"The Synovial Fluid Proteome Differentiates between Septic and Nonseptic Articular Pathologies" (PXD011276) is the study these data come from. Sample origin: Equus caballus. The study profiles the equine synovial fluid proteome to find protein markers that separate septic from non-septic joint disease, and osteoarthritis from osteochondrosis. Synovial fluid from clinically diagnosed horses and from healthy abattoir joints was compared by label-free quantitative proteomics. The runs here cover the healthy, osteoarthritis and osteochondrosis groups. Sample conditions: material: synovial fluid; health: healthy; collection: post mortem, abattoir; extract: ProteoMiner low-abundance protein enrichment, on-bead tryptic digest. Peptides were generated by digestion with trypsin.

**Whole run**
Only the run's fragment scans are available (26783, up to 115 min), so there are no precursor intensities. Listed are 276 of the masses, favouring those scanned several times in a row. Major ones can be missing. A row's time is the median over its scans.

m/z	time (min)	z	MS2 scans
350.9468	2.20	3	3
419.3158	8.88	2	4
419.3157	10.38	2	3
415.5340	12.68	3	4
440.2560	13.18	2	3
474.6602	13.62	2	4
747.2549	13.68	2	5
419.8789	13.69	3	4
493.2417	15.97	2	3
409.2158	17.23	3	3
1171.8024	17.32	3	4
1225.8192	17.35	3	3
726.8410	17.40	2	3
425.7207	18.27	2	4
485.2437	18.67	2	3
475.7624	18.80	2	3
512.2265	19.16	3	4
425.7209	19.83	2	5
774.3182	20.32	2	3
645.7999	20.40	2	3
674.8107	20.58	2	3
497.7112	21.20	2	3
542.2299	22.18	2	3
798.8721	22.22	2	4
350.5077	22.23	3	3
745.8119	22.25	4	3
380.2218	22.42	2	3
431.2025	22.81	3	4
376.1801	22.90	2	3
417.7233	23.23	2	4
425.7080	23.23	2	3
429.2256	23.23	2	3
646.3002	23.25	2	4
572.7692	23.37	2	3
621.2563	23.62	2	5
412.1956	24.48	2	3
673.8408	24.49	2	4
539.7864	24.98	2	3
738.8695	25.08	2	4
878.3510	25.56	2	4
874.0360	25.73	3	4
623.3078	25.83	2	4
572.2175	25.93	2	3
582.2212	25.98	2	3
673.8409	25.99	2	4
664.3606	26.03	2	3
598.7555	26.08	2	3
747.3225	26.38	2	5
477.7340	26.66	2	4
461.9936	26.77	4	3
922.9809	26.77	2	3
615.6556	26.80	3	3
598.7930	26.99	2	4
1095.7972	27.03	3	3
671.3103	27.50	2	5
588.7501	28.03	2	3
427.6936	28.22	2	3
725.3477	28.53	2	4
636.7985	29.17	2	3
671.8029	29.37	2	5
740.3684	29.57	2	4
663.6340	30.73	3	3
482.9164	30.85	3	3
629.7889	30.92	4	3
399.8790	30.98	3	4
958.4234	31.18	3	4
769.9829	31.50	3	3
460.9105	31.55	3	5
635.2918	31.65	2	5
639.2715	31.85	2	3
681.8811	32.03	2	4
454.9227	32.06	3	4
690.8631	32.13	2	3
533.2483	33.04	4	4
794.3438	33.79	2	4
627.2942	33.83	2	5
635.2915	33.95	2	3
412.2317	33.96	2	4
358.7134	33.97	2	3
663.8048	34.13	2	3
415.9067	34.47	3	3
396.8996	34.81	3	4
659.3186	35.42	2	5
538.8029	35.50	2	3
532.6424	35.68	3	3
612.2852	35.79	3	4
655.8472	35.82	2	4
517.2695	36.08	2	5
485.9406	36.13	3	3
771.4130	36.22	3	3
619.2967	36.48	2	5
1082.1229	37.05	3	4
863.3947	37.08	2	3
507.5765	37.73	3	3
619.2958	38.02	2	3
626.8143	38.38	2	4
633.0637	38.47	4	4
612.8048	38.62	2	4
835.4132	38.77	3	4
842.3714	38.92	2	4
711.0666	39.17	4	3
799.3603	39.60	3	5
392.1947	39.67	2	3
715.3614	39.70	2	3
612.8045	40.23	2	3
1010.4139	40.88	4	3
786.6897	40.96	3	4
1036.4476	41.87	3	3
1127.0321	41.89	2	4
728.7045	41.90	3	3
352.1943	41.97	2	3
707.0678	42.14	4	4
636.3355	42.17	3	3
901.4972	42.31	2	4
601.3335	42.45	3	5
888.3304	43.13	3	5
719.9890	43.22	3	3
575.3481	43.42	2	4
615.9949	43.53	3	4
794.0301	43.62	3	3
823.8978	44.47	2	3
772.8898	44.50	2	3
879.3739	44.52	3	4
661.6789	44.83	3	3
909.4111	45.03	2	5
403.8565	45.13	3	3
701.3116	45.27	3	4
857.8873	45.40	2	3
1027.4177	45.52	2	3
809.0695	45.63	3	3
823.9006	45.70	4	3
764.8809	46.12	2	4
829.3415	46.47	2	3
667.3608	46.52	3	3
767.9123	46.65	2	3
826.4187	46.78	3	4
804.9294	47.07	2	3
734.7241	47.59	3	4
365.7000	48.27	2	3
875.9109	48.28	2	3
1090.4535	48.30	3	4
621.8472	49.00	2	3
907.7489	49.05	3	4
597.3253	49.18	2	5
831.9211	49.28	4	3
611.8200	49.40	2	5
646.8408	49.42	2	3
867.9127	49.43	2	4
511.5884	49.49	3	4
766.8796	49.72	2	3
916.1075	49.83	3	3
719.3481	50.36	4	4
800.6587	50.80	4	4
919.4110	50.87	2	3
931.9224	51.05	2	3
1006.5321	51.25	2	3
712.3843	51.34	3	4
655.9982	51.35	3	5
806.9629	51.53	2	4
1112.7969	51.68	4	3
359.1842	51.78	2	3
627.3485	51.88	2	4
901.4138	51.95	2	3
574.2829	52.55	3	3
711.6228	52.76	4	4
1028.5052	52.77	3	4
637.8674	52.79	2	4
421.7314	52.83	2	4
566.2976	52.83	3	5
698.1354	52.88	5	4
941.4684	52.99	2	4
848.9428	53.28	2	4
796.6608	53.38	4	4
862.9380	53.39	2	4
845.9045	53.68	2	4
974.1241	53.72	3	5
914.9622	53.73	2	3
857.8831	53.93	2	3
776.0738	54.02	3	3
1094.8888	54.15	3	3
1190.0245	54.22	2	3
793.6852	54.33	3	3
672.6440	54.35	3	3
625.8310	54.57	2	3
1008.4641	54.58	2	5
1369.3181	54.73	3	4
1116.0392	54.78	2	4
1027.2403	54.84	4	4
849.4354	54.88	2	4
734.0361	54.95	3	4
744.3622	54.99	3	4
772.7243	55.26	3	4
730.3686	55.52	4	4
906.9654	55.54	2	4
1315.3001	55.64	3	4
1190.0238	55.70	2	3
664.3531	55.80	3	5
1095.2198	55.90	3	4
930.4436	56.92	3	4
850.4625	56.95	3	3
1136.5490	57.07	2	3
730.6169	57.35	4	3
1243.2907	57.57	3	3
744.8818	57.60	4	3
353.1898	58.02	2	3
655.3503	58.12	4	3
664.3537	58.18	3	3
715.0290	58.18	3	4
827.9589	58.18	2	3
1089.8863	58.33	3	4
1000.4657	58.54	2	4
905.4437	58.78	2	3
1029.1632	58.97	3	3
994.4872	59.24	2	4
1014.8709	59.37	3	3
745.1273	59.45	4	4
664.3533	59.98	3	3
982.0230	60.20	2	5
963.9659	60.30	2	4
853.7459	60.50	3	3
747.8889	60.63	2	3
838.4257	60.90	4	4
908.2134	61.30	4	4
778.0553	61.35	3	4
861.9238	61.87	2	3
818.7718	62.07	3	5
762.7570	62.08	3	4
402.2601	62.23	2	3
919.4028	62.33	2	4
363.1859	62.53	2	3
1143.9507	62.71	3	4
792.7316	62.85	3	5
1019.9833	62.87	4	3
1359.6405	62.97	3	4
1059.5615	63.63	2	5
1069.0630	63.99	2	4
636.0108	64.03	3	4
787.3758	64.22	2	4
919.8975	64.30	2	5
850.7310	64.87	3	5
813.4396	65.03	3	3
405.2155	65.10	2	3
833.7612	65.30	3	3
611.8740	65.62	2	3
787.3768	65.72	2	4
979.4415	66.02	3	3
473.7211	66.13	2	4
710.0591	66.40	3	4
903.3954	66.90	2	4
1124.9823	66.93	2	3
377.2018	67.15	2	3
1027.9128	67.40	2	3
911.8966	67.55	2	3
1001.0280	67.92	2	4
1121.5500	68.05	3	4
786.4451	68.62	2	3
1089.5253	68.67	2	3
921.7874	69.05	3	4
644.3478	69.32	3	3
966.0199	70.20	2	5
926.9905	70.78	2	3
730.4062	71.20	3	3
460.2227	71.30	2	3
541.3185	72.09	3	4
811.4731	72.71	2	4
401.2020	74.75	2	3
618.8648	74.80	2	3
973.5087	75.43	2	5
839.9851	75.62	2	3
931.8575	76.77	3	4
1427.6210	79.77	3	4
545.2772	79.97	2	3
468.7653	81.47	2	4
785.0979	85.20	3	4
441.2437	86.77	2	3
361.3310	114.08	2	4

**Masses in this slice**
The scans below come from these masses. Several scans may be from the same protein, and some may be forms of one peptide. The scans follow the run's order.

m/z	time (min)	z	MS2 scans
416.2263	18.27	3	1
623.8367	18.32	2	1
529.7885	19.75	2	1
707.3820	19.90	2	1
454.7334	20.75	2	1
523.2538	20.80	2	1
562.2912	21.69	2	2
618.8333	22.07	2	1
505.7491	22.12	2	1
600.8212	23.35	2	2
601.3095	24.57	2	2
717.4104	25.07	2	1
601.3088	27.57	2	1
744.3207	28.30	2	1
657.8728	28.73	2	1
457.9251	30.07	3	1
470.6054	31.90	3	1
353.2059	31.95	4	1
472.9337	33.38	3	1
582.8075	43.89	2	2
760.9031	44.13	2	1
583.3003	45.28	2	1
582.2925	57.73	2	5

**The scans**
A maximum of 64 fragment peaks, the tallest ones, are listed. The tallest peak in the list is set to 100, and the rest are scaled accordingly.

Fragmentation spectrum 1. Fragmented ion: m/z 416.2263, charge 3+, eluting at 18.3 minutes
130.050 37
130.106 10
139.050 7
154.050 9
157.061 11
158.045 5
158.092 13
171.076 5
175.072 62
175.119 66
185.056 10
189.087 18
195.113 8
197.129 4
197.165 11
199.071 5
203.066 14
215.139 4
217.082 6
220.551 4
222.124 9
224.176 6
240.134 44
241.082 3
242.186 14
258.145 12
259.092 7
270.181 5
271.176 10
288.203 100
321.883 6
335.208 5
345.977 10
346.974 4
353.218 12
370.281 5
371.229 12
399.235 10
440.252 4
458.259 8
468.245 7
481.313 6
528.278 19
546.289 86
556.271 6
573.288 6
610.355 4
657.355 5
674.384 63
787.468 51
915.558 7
Peak assignments: 158.092 -> y1-NH3, 175.072 -> a2, 175.119 -> y1, 185.056 -> b2-H2O, 189.087 -> internal-SE-CO, 199.071 -> internal-SE-H2O, 203.066 -> b2, 217.082 -> internal-SE, 240.134 -> internal-EK-H2O, 241.082 -> internal-EE-H2O, 242.186 -> internal-KL, 258.145 -> internal-EK, 259.092 -> internal-EE, 271.176 -> y2-NH3, 288.203 -> y2, 353.218 -> internal-EKL-H2O, 370.281 -> internal-KLK, 371.229 -> internal-EKL, 399.235 -> y3-H2O, 458.259 -> internal-SEKL, 528.278 -> y4-H2O, 546.289 -> y4, 573.288 -> b5, 657.355 -> y5-NH3, 674.384 -> y5, 787.468 -> y6, 915.558 -> y7
Candidate: DSEKLKEEIR, firm, 99%
Source protein: Apolipoprotein A-IV (APOA4, A0A5F5PEE6)

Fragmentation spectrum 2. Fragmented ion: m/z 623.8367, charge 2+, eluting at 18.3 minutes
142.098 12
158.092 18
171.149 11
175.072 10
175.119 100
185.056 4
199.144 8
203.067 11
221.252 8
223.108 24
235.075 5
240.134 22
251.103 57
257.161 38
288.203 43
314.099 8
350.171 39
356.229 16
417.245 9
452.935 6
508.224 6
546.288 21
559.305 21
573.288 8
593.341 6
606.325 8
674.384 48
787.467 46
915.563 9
The same neutral mass as scan 1, at another charge and at about the same time. Recurring here: scan 1's b2, b5, y1, y2, y4, y5, y6 and y7.
Peak assignments: 158.092 -> y1-NH3, 175.072 -> a2, 175.119 -> y1, 185.056 -> b2-H2O, 203.067 -> b2, 288.203 -> y2, 314.099 -> b3-H2O, 417.245 -> y3, 546.288 -> y4, 573.288 -> b5, 674.384 -> y5, 787.467 -> y6, 915.563 -> y7
Candidate: DSEKLKEEIR, firm, 99%
Source protein: Apolipoprotein A-IV (APOA4, A0A5F5PEE6)

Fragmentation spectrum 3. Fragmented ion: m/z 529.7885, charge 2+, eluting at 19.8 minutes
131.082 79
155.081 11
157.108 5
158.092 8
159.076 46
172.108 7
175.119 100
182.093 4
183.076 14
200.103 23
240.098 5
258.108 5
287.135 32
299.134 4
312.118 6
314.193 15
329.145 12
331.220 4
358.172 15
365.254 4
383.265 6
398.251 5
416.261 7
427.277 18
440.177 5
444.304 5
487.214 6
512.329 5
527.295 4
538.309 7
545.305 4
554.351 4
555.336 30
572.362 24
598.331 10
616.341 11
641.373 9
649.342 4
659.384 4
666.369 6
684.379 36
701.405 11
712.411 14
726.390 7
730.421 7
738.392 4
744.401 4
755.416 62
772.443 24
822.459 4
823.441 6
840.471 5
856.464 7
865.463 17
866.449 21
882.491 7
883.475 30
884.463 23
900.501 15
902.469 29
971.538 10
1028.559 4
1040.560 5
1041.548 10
Peak assignments: 131.082 -> a2, 157.108 -> y1-H2O, 158.092 -> y1-NH3, 159.076 -> b2, 172.108 -> internal-AQ-CO, 175.119 -> y1, 200.103 -> internal-AQ, 240.098 -> internal-EQ-H2O, 258.108 -> internal-EQ, 287.135 -> b3, 314.193 -> y2-NH3, 329.145 -> internal-QAE, 331.220 -> y2, 358.172 -> b4, 398.251 -> internal-QLR, 427.277 -> y3-NH3, 444.304 -> y3, 487.214 -> b5, 527.295 -> internal-EQLR, 554.351 -> y4-H2O, 555.336 -> y4-NH3, 572.362 -> y4, 684.379 -> y5-NH3, 701.405 -> y5, 755.416 -> y6-NH3, 772.443 -> y6, 856.464 -> a8, 866.449 -> b8-H2O, 882.491 -> y7-H2O, 883.475 -> y7-NH3, 884.463 -> b8, 900.501 -> y7, 971.538 -> y8
Candidate: SAQAEQLRR, firm, 99%
Source protein: Apolipoprotein A-IV (APOA4, A0A5F5PEE6)

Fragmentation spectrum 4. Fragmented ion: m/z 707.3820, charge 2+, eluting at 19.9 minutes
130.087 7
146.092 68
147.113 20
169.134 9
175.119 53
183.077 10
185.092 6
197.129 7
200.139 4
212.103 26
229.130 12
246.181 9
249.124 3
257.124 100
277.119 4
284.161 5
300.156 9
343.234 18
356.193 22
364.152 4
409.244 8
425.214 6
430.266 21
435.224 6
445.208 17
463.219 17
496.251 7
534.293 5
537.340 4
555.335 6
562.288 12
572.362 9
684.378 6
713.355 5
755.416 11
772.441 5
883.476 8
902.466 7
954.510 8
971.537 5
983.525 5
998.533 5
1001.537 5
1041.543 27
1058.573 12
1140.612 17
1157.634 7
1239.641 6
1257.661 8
Against scan 3, the neutral mass is about 355.19 Da heavier. The peaks in common include scan 3's y1, y4, y6 and y8. Shifted by that mass: scan 3's b4 to 713.355 (b7 here), b8 to 1239.641 (b11 here).
Peak assignments: 175.119 -> y1, 229.130 -> a2, 257.124 -> b2, 356.193 -> b3, 425.214 -> b4-H2O, 496.251 -> b5-H2O, 555.335 -> y4-NH3, 572.362 -> y4, 684.378 -> y5-NH3, 713.355 -> b7, 755.416 -> y6-NH3, 772.441 -> y6, 883.476 -> y7-NH3, 954.510 -> y8-NH3, 971.537 -> y8, 1041.543 -> y9-NH3, 1058.573 -> y9, 1140.612 -> y10-NH3, 1157.634 -> y10, 1239.641 -> b11
Candidate: (cam)-AQVSAQAEQLRR, fair, 75%
Source protein: Apolipoprotein A-IV (APOA4, A0A5F5PEE6), if the peptide is right

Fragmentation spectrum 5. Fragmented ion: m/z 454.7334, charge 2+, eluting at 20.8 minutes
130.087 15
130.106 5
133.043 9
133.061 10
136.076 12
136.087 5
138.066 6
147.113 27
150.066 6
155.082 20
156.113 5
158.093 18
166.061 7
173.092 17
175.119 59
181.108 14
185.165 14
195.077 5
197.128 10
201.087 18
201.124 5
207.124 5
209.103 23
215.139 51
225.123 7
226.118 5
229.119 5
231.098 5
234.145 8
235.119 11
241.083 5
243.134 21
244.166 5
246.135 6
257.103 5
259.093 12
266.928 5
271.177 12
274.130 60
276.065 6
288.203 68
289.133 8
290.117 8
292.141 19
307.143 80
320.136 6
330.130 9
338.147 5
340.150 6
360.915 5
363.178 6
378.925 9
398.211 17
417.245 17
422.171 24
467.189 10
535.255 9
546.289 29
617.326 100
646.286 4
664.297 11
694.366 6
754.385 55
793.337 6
Peak assignments: 155.082 -> b2, 158.093 -> y1-NH3, 173.092 -> internal-AE-CO, 175.119 -> y1, 181.108 -> internal-HA-CO, 201.087 -> internal-AE, 207.124 -> internal-PH-CO, 209.103 -> internal-HA, 215.139 -> internal-EL-CO, 225.123 -> internal-EL-H2O, 231.098 -> internal-EE-CO, 235.119 -> internal-PH, 241.083 -> internal-EE-H2O, 243.134 -> internal-EL, 259.093 -> internal-EE, 271.177 -> y2-NH3, 274.130 -> b3-H2O, 288.203 -> y2, 292.141 -> b3, 320.136 -> internal-HAE-H2O, 330.130 -> internal-AEE, 338.147 -> internal-HAE, 363.178 -> b4, 417.245 -> y3, 467.189 -> internal-HAEE, 546.289 -> y4, 617.326 -> y5, 754.385 -> y6
Candidate: GPHAEELR, firm, 99%
Source protein: Apolipoprotein A-IV (APOA4, A0A5F5PEE6)

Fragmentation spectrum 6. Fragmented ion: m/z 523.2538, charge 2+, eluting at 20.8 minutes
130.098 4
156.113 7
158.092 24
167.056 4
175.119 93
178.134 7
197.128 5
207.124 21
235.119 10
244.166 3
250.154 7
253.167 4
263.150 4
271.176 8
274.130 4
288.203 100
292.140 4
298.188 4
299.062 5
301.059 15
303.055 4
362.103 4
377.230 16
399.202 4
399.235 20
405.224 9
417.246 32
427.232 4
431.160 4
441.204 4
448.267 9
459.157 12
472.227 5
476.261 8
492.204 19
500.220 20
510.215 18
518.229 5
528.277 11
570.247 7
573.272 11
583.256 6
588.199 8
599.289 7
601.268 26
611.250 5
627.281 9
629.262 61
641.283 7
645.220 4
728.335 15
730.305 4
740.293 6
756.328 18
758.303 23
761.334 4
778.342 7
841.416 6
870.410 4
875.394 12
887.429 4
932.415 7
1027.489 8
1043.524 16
Compared with scan 5, this peptide measures about 137.04 Da heavier. Shared peaks include that scan's y1, y2 and y3.
Peak assignments: 158.092 -> y1-NH3, 175.119 -> y1, 207.124 -> internal-PH-CO, 235.119 -> internal-PH, 250.154 -> b3-H2O, 271.176 -> y2-NH3, 288.203 -> y2, 292.140 -> internal-GPH, 362.103 -> internal-HAE(al), 377.230 -> a4, 399.235 -> y3-H2O, 405.224 -> b4, 417.246 -> y3, 448.267 -> a5, 459.157 -> internal-PHAE(al), 476.261 -> b5, 570.247 -> y4, 588.199 -> internal-PHAE(al)E, 601.268 -> a6, 611.250 -> b6-H2O, 629.262 -> b6, 641.283 -> y5, 730.305 -> a7, 740.293 -> b7-H2O, 758.303 -> b7, 778.342 -> y6, 875.394 -> y7, 932.415 -> y8
Candidate: LGPHAEELR plus an aluminium ion in place of three protons (+23.958 Da), site not determined, good, 90%
Source protein: Apolipoprotein A-IV (APOA4, A0A5F5PEE6)

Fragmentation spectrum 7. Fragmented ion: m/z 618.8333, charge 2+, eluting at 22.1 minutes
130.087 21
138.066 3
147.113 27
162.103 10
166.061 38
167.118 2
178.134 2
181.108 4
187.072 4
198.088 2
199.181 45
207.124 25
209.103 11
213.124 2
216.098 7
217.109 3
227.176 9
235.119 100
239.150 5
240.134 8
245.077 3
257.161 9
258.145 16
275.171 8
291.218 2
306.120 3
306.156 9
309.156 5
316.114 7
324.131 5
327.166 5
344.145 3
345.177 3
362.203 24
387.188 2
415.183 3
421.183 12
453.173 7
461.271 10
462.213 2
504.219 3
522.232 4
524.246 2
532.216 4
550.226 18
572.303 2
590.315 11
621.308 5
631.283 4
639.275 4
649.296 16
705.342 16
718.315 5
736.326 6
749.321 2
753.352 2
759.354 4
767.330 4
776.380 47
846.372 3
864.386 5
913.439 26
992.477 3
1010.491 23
Peak assignments: 130.087 -> y1-NH3, 147.113 -> y1, 181.108 -> internal-HA-CO, 187.072 -> internal-AD, 198.088 -> internal-SQ-H2O, 199.181 -> a2, 207.124 -> internal-PH-CO, 209.103 -> internal-HA, 216.098 -> internal-SQ, 227.176 -> b2, 235.119 -> internal-PH, 245.077 -> internal-DE, 257.161 -> y2-H2O, 258.145 -> y2-NH3, 275.171 -> y2, 306.156 -> internal-PHA, 316.114 -> internal-ADE, 324.131 -> internal-HAD, 344.145 -> internal-DEV, 345.177 -> y3-NH3, 362.203 -> y3, 415.183 -> internal-ADEV, 421.183 -> internal-PHAD, 453.173 -> internal-HADE, 461.271 -> y4, 550.226 -> internal-PHADE, 572.303 -> y5-H2O, 590.315 -> y5, 649.296 -> internal-PHADEV, 705.342 -> y6, 759.354 -> y7-NH3, 913.439 -> y8, 992.477 -> y9-H2O, 1010.491 -> y9
Candidate: LLPHADEVSQK, firm, 99%
Source protein: Apolipoprotein A-IV (APOA4, A0A5F5PEE6)

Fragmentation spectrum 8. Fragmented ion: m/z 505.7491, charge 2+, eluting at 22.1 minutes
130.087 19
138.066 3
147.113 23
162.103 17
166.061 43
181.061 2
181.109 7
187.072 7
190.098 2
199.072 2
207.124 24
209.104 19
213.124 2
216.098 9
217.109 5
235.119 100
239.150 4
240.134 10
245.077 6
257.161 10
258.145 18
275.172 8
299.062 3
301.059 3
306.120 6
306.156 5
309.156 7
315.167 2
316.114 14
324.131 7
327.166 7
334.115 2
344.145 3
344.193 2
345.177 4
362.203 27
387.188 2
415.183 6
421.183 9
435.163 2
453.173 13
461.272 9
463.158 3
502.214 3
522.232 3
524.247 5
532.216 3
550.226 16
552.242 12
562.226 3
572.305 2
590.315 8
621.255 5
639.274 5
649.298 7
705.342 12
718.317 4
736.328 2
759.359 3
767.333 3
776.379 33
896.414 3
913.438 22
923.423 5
Relative to scan 7, this peptide measures about 226.17 Da lighter. The peaks in common include scan 7's y1, y2, y3, y4, y5, y6 and y8.
Peak assignments: 130.087 -> y1-NH3, 147.113 -> y1, 181.109 -> internal-HA-CO, 187.072 -> internal-AD, 207.124 -> a2, 209.104 -> internal-HA, 216.098 -> internal-SQ, 217.109 -> b2-H2O, 235.119 -> b2, 245.077 -> internal-DE, 257.161 -> y2-H2O, 258.145 -> y2-NH3, 275.172 -> y2, 306.156 -> b3, 315.167 -> internal-VSQ, 316.114 -> internal-ADE, 324.131 -> internal-HAD, 344.145 -> internal-DEV, 344.193 -> y3-H2O, 345.177 -> y3-NH3, 362.203 -> y3, 415.183 -> internal-ADEV, 421.183 -> b4, 453.173 -> internal-HADE, 461.272 -> y4, 522.232 -> a5, 532.216 -> b5-H2O, 550.226 -> b5, 572.305 -> y5-H2O, 590.315 -> y5, 649.298 -> b6, 705.342 -> y6, 718.317 -> b7-H2O, 736.328 -> b7, 759.359 -> y7-NH3, 776.379 -> y7, 896.414 -> y8-NH3, 913.438 -> y8
Candidate: PHADEVSQK, firm, 99%
Source protein: Apolipoprotein A-IV (APOA4, A0A5F5PEE6)

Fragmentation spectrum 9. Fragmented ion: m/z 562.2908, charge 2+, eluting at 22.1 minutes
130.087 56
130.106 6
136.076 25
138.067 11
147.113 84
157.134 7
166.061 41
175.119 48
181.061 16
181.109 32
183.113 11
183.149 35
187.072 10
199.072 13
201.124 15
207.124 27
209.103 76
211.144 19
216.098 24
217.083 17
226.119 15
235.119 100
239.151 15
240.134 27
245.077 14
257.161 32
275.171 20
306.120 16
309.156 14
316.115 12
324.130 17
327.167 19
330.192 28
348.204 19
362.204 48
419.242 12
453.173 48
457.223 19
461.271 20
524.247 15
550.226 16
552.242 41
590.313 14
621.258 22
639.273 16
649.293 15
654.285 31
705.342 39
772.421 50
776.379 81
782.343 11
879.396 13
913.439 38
Compared with scan 8, the neutral mass is about 113.08 Da heavier. The peaks in common include that scan's y1, y2, y3, y4, y5, y6, y7 and y8. Moved by the same mass: that scan's b2 to 348.204 (b3 here), b3 to 419.242 (b4 here).
Peak assignments: 130.087 -> y1-NH3, 147.113 -> y1, 183.149 -> a2, 211.144 -> b2, 257.161 -> y2-H2O, 275.171 -> y2, 316.115 -> internal-ADE, 324.130 -> internal-HAD, 330.192 -> b3-H2O, 348.204 -> b3, 362.204 -> y3, 419.242 -> b4, 453.173 -> internal-HADE, 457.223 -> y8++, 461.271 -> y4, 550.226 -> internal-PHADE, 590.313 -> y5, 649.293 -> internal-PHADEV, 705.342 -> y6, 776.379 -> y7, 913.439 -> y8
Candidate: LPHADEVSQK, firm, 99%
Source protein: Apolipoprotein A-IV (APOA4, A0A5F5PEE6)

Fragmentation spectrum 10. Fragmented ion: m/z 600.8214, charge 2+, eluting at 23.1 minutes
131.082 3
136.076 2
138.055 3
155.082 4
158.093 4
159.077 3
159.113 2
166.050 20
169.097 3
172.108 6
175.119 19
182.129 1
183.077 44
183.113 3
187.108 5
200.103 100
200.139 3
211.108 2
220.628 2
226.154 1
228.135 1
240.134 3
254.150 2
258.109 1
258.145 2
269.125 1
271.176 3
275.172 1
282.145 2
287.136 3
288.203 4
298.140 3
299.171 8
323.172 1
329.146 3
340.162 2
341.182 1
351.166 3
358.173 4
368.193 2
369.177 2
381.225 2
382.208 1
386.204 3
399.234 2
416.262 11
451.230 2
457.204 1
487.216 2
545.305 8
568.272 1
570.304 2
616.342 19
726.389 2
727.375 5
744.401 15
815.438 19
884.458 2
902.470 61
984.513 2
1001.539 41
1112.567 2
Peak assignments: 131.082 -> internal-SA-CO, 158.093 -> y1-NH3, 159.077 -> internal-SA, 159.113 -> internal-VS-CO, 169.097 -> internal-VS-H2O, 172.108 -> a2, 175.119 -> y1, 183.077 -> b2-NH3, 187.108 -> internal-VS, 200.103 -> b2, 200.139 -> internal-QV-CO, 228.135 -> internal-QV, 240.134 -> internal-VSA-H2O, 258.109 -> internal-EQ, 258.145 -> internal-VSA, 269.125 -> internal-SAQ-H2O, 271.176 -> a3, 282.145 -> b3-NH3, 287.136 -> internal-SAQ, 288.203 -> y2, 299.171 -> b3, 329.146 -> internal-QAE, 358.173 -> internal-SAQA, 368.193 -> b4-H2O, 369.177 -> b4-NH3, 386.204 -> b4, 399.234 -> y3-NH3, 416.262 -> y3, 457.204 -> internal-QAEQ, 545.305 -> y4, 568.272 -> b6-NH3, 616.342 -> y5, 726.389 -> y6-H2O, 727.375 -> y6-NH3, 744.401 -> y6, 815.438 -> y7, 884.458 -> y8-H2O, 902.470 -> y8, 984.513 -> y9-NH3, 1001.539 -> y9, 1112.567 -> y10-NH3
Candidate: AQVSAQAEQLR, firm, 99%
Source protein: Apolipoprotein A-IV (APOA4, A0A5F5PEE6)

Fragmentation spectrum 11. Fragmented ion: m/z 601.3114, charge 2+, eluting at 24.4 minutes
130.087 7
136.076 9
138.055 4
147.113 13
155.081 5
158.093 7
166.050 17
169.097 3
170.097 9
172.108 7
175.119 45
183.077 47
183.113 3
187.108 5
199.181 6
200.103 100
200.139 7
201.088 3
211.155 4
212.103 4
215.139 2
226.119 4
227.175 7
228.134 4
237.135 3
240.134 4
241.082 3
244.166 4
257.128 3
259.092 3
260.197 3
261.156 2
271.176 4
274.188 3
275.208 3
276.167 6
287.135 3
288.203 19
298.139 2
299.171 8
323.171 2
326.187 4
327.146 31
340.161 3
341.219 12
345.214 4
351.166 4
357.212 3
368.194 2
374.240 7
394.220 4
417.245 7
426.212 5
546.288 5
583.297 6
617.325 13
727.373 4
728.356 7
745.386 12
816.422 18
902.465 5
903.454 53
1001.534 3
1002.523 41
Relative to scan 10, the neutral mass is about 0.98 Da heavier. Shared peaks include scan 10's b2, b3, y1 and y2. Shifted by that mass: scan 10's y3 to 417.245, y4 to 546.288, y5 to 617.325, y6 to 745.386, y7 to 816.422.
Peak assignments: 158.093 -> y1-NH3, 169.097 -> internal-VS-H2O, 172.108 -> a2, 175.119 -> y1, 183.077 -> b2-NH3, 187.108 -> internal-VS, 200.103 -> b2, 200.139 -> internal-QV-CO, 201.088 -> internal-AE, 228.134 -> internal-QV, 241.082 -> internal-EQ(deam)-H2O, 259.092 -> internal-EQ(deam), 271.176 -> a3, 287.135 -> internal-SAQ, 288.203 -> y2, 299.171 -> b3, 368.194 -> b4-H2O, 417.245 -> y3, 546.288 -> y4, 617.325 -> y5, 727.373 -> y6-H2O, 728.356 -> y6-NH3, 745.386 -> y6, 816.422 -> y7, 903.454 -> y8, 1002.523 -> y9
Candidate: AQVSAQAEQ(deam)LR, firm, 99%
Source protein: Apolipoprotein A-IV (APOA4, A0A5F5PEE6)

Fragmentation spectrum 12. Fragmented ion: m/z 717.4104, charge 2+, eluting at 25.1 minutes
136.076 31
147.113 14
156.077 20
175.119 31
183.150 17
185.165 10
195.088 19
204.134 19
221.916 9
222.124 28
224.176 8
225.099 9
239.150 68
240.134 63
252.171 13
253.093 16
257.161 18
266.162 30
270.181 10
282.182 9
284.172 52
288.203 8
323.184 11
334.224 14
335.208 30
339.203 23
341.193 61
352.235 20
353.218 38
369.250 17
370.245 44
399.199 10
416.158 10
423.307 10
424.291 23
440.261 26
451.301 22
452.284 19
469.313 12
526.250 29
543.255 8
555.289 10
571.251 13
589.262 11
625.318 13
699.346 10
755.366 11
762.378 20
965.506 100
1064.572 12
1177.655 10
Peak assignments: 147.113 -> y1, 195.088 -> internal-HG, 204.134 -> y2, 239.150 -> b2-H2O, 240.134 -> b2-NH3, 257.161 -> b2, 282.182 -> internal-PLA, 323.184 -> y3-H2O, 341.193 -> y3, 352.235 -> b3-H2O, 353.218 -> b3-NH3, 370.245 -> b3, 440.261 -> y4, 451.301 -> b4-H2O, 452.284 -> b4-NH3, 469.313 -> b4, 526.250 -> internal-PLAED, 555.289 -> y5, 625.318 -> internal-PLAEDV, 755.366 -> y7, 965.506 -> y9, 1064.572 -> y10, 1177.655 -> y11
Candidate: QKLVPLAEDVHGK, firm, 99%
Source protein: Apolipoprotein A-IV (APOA4, A0A5F5PEE6)

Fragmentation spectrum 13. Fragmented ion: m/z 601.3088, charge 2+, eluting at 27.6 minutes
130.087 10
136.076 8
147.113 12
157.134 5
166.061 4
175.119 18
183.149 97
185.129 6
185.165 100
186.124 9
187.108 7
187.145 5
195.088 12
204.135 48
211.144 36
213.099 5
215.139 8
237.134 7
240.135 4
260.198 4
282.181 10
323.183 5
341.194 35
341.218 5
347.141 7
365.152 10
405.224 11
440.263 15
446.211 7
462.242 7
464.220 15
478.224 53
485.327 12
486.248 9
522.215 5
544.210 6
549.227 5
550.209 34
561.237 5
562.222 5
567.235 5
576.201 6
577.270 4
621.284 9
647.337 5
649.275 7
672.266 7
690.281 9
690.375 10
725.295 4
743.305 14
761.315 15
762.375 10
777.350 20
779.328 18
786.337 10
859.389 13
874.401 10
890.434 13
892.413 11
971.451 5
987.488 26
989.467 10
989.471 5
Against scan 12, this peptide measures about 232.20 Da lighter. Recurring here: that scan's y1, y2, y3 and y4.
Peak assignments: 130.087 -> y1-NH3, 147.113 -> y1, 185.165 -> a2, 186.124 -> y2-H2O, 187.108 -> y2-NH3, 204.135 -> y2, 282.181 -> internal-PLA, 323.183 -> y3-H2O, 341.194 -> y3, 440.263 -> y4, 550.209 -> internal-PLAE(al)D, 647.337 -> b6, 649.275 -> internal-PLAE(al)DV, 690.281 -> y6-H2O, 761.315 -> y7-H2O, 779.328 -> y7, 874.401 -> y8-H2O, 892.413 -> y8, 971.451 -> y9-H2O, 989.467 -> y9
Candidate: LVPLAEDVHGK + an aluminium ion in place of three protons (+23.958 Da) (site open), good, 90%
Source protein: Apolipoprotein A-IV (APOA4, A0A5F5PEE6)

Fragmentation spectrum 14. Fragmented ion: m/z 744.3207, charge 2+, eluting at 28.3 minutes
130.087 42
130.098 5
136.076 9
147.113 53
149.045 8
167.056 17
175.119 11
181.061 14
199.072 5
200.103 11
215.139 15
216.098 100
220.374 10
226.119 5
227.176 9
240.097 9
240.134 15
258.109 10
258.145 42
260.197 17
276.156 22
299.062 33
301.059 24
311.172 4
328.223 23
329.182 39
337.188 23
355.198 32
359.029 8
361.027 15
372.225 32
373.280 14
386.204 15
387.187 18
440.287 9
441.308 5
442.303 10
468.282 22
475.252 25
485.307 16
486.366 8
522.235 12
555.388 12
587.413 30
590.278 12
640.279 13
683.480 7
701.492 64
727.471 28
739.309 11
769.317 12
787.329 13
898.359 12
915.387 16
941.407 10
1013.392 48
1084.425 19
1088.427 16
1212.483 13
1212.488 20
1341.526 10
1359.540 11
Peak assignments: 130.087 -> y1-NH3, 136.076 -> Y immonium, 147.113 -> y1, 199.072 -> b2-NH3, 200.103 -> internal-AQ, 216.098 -> b2, 240.097 -> internal-QE-H2O, 258.109 -> internal-QE, 258.145 -> y2-H2O, 276.156 -> y2, 311.172 -> b3-H2O, 329.182 -> b3, 386.204 -> y3-H2O, 387.187 -> y3-NH3, 475.252 -> y4, 590.278 -> y5, 898.359 -> b8, 1013.392 -> b9, 1084.425 -> b10, 1088.427 -> y9, 1212.483 -> b11, 1341.526 -> b12
Candidate: SQLAPYAEDAQEK, carrying a calcium ion in place of two protons (+37.947 Da) at an undetermined site, good, 90%
Source protein: Apolipoprotein A-IV (APOA4, A0A5F5PEE6)

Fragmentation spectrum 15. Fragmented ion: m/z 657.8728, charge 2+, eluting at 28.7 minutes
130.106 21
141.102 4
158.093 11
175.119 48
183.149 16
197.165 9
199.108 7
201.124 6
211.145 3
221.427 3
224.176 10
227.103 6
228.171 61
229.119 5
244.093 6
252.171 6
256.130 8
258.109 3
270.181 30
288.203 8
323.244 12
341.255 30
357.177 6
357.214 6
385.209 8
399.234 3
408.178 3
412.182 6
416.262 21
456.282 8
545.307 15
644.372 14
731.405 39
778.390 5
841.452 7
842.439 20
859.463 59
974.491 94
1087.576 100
Peak assignments: 158.093 -> y1-NH3, 175.119 -> y1, 201.124 -> internal-ID-CO, 211.145 -> b2-NH3, 228.171 -> b2, 229.119 -> internal-ID, 244.093 -> internal-DQ, 258.109 -> internal-EQ, 288.203 -> y2, 323.244 -> b3-H2O, 341.255 -> b3, 357.177 -> internal-IDQ, 357.214 -> internal-KID, 399.234 -> y3-NH3, 416.262 -> y3, 456.282 -> b4, 545.307 -> y4, 644.372 -> y5, 731.405 -> y6, 841.452 -> y7-H2O, 842.439 -> y7-NH3, 859.463 -> y7, 974.491 -> y8, 1087.576 -> y9
Candidate: VKIDQSVEQLR, firm, 99%
Source protein: Apolipoprotein A-IV (APOA4, A0A5F5PEE6)

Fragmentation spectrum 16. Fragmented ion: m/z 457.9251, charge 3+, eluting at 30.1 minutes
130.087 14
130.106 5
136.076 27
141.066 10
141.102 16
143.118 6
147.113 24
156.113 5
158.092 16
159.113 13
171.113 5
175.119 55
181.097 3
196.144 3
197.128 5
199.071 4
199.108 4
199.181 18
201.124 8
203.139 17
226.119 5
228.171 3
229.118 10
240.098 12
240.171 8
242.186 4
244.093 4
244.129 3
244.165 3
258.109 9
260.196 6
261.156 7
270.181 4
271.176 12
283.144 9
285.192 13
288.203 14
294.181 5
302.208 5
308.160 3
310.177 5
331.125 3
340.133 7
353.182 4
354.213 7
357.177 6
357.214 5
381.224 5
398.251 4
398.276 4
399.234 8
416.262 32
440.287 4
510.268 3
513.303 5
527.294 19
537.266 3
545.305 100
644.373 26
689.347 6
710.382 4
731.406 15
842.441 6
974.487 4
Against scan 15, this peptide measures about 57.02 Da heavier. The peaks in common include scan 15's y1, y2, y3, y4, y5, y6 and y8. Moved by the same mass: that scan's b2 to 285.192, b3 to 398.276, b4 to 513.303.
Peak assignments: 158.092 -> y1-NH3, 175.119 -> y1, 201.124 -> internal-ID-CO, 229.118 -> internal-ID, 240.098 -> internal-EQ-H2O, 242.186 -> internal-KI, 244.093 -> internal-DQ, 258.109 -> internal-EQ, 271.176 -> y2-NH3, 285.192 -> b2, 288.203 -> y2, 331.125 -> internal-DQS, 357.177 -> internal-IDQ, 357.214 -> internal-KID, 398.251 -> y3-H2O, 398.276 -> b3, 399.234 -> y3-NH3, 416.262 -> y3, 513.303 -> b4, 527.294 -> y4-H2O, 545.305 -> y4, 644.373 -> y5, 710.382 -> b6-H2O, 731.406 -> y6, 842.441 -> y7-NH3, 974.487 -> y8
Candidate: (cam)-VKIDQSVEQLR, fair, 70%
Source protein: Apolipoprotein A-IV (APOA4, A0A5F5PEE6), if the peptide is right

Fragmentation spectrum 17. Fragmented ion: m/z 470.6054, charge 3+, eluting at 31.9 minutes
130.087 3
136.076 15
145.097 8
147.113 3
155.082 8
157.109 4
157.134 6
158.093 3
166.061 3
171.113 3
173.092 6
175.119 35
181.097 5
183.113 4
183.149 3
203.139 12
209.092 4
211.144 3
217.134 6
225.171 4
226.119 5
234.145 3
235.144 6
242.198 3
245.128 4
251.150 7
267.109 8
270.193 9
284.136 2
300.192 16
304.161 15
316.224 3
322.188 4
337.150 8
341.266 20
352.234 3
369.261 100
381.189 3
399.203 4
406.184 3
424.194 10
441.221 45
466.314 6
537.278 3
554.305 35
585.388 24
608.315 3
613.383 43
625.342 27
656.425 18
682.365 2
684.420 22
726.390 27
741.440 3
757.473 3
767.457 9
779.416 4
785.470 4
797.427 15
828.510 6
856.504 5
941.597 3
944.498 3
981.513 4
Peak assignments: 145.097 -> internal-AT-CO, 155.082 -> internal-AT-H2O, 157.109 -> y1-H2O, 158.093 -> y1-NH3, 173.092 -> internal-AT, 175.119 -> y1, 217.134 -> internal-PF-CO, 242.198 -> a2, 245.128 -> internal-PF, 251.150 -> internal-LH, 267.109 -> internal-HE, 270.193 -> b2, 304.161 -> y2, 322.188 -> internal-ALH, 341.266 -> a3, 352.234 -> b3-NH3, 369.261 -> b3, 424.194 -> y3-NH3, 441.221 -> y3, 466.314 -> b4, 537.278 -> y4-NH3, 554.305 -> y4, 585.388 -> a5, 608.315 -> y5-NH3, 613.383 -> b5, 625.342 -> y5, 656.425 -> a6, 684.420 -> b6, 726.390 -> y6, 757.473 -> a7, 767.457 -> b7-H2O, 779.416 -> y7-H2O, 785.470 -> b7, 797.427 -> y7, 828.510 -> a8, 856.504 -> b8, 944.498 -> y8
Candidate: RLVPFATALHER, firm, 99%
Source protein: Apolipoprotein A-IV (APOA4, A0A5F5PEE6)

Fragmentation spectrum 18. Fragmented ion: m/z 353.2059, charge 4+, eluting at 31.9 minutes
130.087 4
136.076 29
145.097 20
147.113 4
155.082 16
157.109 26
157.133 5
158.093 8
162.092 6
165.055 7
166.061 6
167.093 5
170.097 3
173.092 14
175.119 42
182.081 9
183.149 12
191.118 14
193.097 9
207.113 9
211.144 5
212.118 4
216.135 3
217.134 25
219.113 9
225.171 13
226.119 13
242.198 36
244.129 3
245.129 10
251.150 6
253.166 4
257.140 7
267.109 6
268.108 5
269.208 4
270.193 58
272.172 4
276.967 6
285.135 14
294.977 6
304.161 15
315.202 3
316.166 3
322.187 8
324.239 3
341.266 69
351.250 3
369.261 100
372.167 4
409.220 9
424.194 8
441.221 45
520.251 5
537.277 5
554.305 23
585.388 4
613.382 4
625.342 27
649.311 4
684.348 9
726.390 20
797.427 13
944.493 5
Same neutral mass as scan 17, in a different charge state and at about the same time. Recurring here: scan 17's y1, y2, y3, y4, y5, y6, y7 and y8.
Peak assignments: 145.097 -> internal-AT-CO, 155.082 -> internal-AT-H2O, 157.109 -> y1-H2O, 158.093 -> y1-NH3, 173.092 -> internal-AT, 175.119 -> y1, 191.118 -> internal-FA-CO, 217.134 -> internal-PF-CO, 219.113 -> internal-FA, 226.119 -> internal-ATA-H2O, 242.198 -> a2, 244.129 -> internal-ATA, 245.129 -> internal-PF, 251.150 -> internal-LH, 253.166 -> b2-NH3, 267.109 -> internal-HE, 270.193 -> b2, 304.161 -> y2, 316.166 -> internal-PFA, 322.187 -> internal-ALH, 341.266 -> a3, 351.250 -> b3-H2O, 369.261 -> b3, 424.194 -> y3-NH3, 441.221 -> y3, 537.277 -> y4-NH3, 554.305 -> y4, 585.388 -> a5, 613.382 -> b5, 625.342 -> y5, 726.390 -> y6, 797.427 -> y7, 944.493 -> y8
Candidate: RLVPFATALHER, firm, 99%
Source protein: Apolipoprotein A-IV (APOA4, A0A5F5PEE6)

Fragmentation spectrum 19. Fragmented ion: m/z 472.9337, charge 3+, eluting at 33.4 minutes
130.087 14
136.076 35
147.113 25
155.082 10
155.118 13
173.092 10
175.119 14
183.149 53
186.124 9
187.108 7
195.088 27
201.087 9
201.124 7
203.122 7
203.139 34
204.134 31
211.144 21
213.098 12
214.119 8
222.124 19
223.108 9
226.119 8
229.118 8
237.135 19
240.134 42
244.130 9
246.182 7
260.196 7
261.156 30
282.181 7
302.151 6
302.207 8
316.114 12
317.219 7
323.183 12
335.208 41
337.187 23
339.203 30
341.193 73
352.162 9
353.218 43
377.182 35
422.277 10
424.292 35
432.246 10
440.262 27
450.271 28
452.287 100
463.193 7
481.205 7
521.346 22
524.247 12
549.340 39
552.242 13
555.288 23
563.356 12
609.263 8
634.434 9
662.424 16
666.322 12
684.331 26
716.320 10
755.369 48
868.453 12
Against scan 12, this peptide measures about 17.03 Da lighter. Shared peaks include scan 12's y1, y2, y3, y4, y5 and y7. Moved by the same mass: that scan's b2 to 240.134, b3 to 353.218, b4 to 452.287.
Peak assignments: 130.087 -> y1-NH3, 147.113 -> y1, 173.092 -> internal-AE-CO, 183.149 -> internal-PL-CO, 186.124 -> y2-H2O, 187.108 -> y2-NH3, 195.088 -> internal-HG, 201.087 -> internal-AE, 204.134 -> y2, 211.144 -> internal-PL, 222.124 -> b2-H2O, 223.108 -> b2-NH3, 237.135 -> internal-VH, 240.134 -> b2, 282.181 -> internal-PLA, 316.114 -> internal-AED, 323.183 -> y3-H2O, 335.208 -> b3-H2O, 341.193 -> y3, 352.162 -> internal-DVH, 353.218 -> b3, 424.292 -> a4, 440.262 -> y4, 452.287 -> b4, 481.205 -> internal-EDVH, 521.346 -> a5, 549.340 -> b5, 555.288 -> y5, 662.424 -> b6, 666.322 -> y6-H2O, 684.331 -> y6, 755.369 -> y7, 868.453 -> y8
Candidate: (pyro)-QKLVPLAEDVHGK, firm, 99%
Source protein: Apolipoprotein A-IV (APOA4, A0A5F5PEE6)

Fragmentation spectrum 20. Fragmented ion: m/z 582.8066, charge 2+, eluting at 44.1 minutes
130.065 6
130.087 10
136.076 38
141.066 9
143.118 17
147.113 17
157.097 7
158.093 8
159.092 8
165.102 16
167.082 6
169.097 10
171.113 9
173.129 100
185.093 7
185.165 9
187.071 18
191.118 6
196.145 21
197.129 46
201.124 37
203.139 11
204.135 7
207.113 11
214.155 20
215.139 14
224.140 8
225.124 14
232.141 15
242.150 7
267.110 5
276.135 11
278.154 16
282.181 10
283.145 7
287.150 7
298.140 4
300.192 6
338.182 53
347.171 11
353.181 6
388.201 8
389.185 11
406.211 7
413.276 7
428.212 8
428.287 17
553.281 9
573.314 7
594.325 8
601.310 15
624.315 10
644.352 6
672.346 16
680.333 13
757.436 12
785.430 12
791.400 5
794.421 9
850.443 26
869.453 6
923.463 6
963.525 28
Peak assignments: 130.087 -> y1-NH3, 147.113 -> y1, 214.155 -> a2, 224.140 -> b2-H2O, 225.124 -> b2-NH3, 242.150 -> b2, 278.154 -> y2, 353.181 -> b3-H2O, 388.201 -> y3-H2O, 389.185 -> y3-NH3, 406.211 -> y3, 428.212 -> b4, 553.281 -> y4, 594.325 -> b6-H2O, 624.315 -> y5, 794.421 -> y7, 869.453 -> b8-H2O, 923.463 -> y8
Candidate: QLEGLAFQMK, firm, 99%
Source protein: Apolipoprotein A-IV (APOA4, A0A5F5PEE6)

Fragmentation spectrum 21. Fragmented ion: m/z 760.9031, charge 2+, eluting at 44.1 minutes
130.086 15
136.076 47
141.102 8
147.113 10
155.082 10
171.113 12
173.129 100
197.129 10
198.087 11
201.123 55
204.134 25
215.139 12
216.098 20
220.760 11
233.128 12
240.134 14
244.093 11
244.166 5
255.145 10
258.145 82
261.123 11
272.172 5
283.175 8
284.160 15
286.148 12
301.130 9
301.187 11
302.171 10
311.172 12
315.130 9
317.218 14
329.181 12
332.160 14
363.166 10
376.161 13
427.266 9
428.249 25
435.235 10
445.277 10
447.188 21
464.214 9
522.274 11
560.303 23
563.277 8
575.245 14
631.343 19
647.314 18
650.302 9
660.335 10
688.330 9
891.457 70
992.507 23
Peak assignments: -
Candidate: no reliable match

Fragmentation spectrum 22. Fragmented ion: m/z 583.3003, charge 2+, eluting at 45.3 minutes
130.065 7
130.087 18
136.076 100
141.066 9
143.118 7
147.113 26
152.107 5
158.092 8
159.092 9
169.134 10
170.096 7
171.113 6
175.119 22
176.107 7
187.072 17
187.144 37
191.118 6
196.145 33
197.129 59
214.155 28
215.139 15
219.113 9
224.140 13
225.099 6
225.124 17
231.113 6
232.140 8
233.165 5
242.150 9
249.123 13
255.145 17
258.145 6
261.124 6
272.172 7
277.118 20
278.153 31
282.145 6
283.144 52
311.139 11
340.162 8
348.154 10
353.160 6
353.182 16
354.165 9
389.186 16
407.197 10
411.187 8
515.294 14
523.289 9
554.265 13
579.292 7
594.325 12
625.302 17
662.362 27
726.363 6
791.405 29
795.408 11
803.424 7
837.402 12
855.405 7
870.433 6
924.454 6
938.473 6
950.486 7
Relative to scan 20, this peptide measures about 0.99 Da heavier. Shared peaks include scan 20's b2, y1 and y2. Shifted by that mass: that scan's y3 to 407.197, y4 to 554.265, y5 to 625.302, y7 to 795.408, y8 to 924.454.
Peak assignments: 130.087 -> y1-NH3, 147.113 -> y1, 214.155 -> a2, 224.140 -> b2-H2O, 225.124 -> b2-NH3, 242.150 -> b2, 261.124 -> y2-NH3, 278.153 -> y2, 348.154 -> internal-AFQ(deam), 353.182 -> b3-H2O, 354.165 -> b3-NH3, 389.186 -> y3-H2O, 407.197 -> y3, 411.187 -> b4-NH3, 523.289 -> b5-H2O, 554.265 -> y4, 594.325 -> b6-H2O, 625.302 -> y5, 795.408 -> y7, 870.433 -> b8-H2O, 924.454 -> y8
Candidate: QLEGLAFQ(deam)MK, firm, 99%
Source protein: Apolipoprotein A-IV (APOA4, A0A5F5PEE6)

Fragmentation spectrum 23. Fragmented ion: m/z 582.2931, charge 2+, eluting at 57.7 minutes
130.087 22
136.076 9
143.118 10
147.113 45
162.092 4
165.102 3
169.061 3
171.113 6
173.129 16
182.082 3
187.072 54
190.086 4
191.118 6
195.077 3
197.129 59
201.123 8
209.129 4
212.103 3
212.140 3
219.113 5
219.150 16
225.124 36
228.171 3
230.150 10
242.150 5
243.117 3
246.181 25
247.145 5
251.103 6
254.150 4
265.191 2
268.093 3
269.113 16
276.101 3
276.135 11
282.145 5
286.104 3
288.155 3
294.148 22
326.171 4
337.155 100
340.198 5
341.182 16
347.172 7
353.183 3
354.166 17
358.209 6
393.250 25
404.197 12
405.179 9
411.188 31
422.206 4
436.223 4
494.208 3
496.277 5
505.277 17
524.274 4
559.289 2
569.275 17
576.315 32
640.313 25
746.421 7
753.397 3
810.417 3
Peak assignments: 130.087 -> y1-NH3, 147.113 -> y1, 197.129 -> a2, 225.124 -> b2, 230.150 -> y2-CH4SO, 242.150 -> internal-GLA, 294.148 -> y2, 326.171 -> a3, 347.172 -> internal-AFQ, 354.166 -> b3, 358.209 -> y3-CH4SO, 404.197 -> y3-H2O, 405.179 -> y3-NH3, 411.188 -> b4, 422.206 -> y3, 494.208 -> internal-AFQM(ox), 496.277 -> a5, 505.277 -> y4-CH4SO, 524.274 -> b5, 569.275 -> y4, 576.315 -> y5-CH4SO, 640.313 -> y5, 746.421 -> y7-CH4SO, 753.397 -> y6, 810.417 -> y7
Candidate: (pyro)-QLEGLAFQM(ox)K, firm, 99%
Source protein: Apolipoprotein A-IV (APOA4, A0A5F5PEE6)

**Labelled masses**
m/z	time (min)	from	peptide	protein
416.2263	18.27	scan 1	DSEKLKEEIR	APOA4
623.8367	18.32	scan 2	DSEKLKEEIR	APOA4
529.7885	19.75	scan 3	SAQAEQLRR	APOA4
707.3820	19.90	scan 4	(cam)-AQVSAQAEQLRR (uncertain)	APOA4, if the peptide is right
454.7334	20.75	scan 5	GPHAEELR	APOA4
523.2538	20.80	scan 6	LGPHAEELR and an aluminium ion in place of three protons (+23.958 Da), position not fixed by the fragments	APOA4
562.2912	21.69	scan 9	LPHADEVSQK	APOA4
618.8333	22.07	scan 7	LLPHADEVSQK	APOA4
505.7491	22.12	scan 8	PHADEVSQK	APOA4
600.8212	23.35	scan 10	AQVSAQAEQLR	APOA4
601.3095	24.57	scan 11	AQVSAQAEQ(deam)LR	APOA4
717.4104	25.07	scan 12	QKLVPLAEDVHGK	APOA4
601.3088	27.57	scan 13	LVPLAEDVHGK with an aluminium ion in place of three protons (+23.958 Da) (unlocalised)	APOA4
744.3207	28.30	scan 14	SQLAPYAEDAQEK with a calcium ion in place of two protons (+37.947 Da); the site is not settled	APOA4
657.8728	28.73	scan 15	VKIDQSVEQLR	APOA4
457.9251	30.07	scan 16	(cam)-VKIDQSVEQLR (uncertain)	APOA4, if the peptide is right
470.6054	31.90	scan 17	RLVPFATALHER	APOA4
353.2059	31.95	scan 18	RLVPFATALHER	APOA4
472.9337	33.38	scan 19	(pyro)-QKLVPLAEDVHGK	APOA4
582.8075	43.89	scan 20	QLEGLAFQMK	APOA4
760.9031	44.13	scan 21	unassigned	-
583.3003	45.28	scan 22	QLEGLAFQ(deam)MK	APOA4
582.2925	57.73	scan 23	(pyro)-QLEGLAFQM(ox)K	APOA4

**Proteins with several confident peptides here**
- Scans 1, 2, 3, 5, 6, 7, 8, 9, 10, 11, 12, 13, 14, 15, 17, 18, 19, 20, 22 and 23: 14 peptides of Apolipoprotein A-IV (APOA4, A0A5F5PEE6). These scans cover residues 79-90, 94-103, 113-123, 135-155, 210-233, 237-246 and 265-277 of its 381 residues. Scans 4 and 16 may belong here too.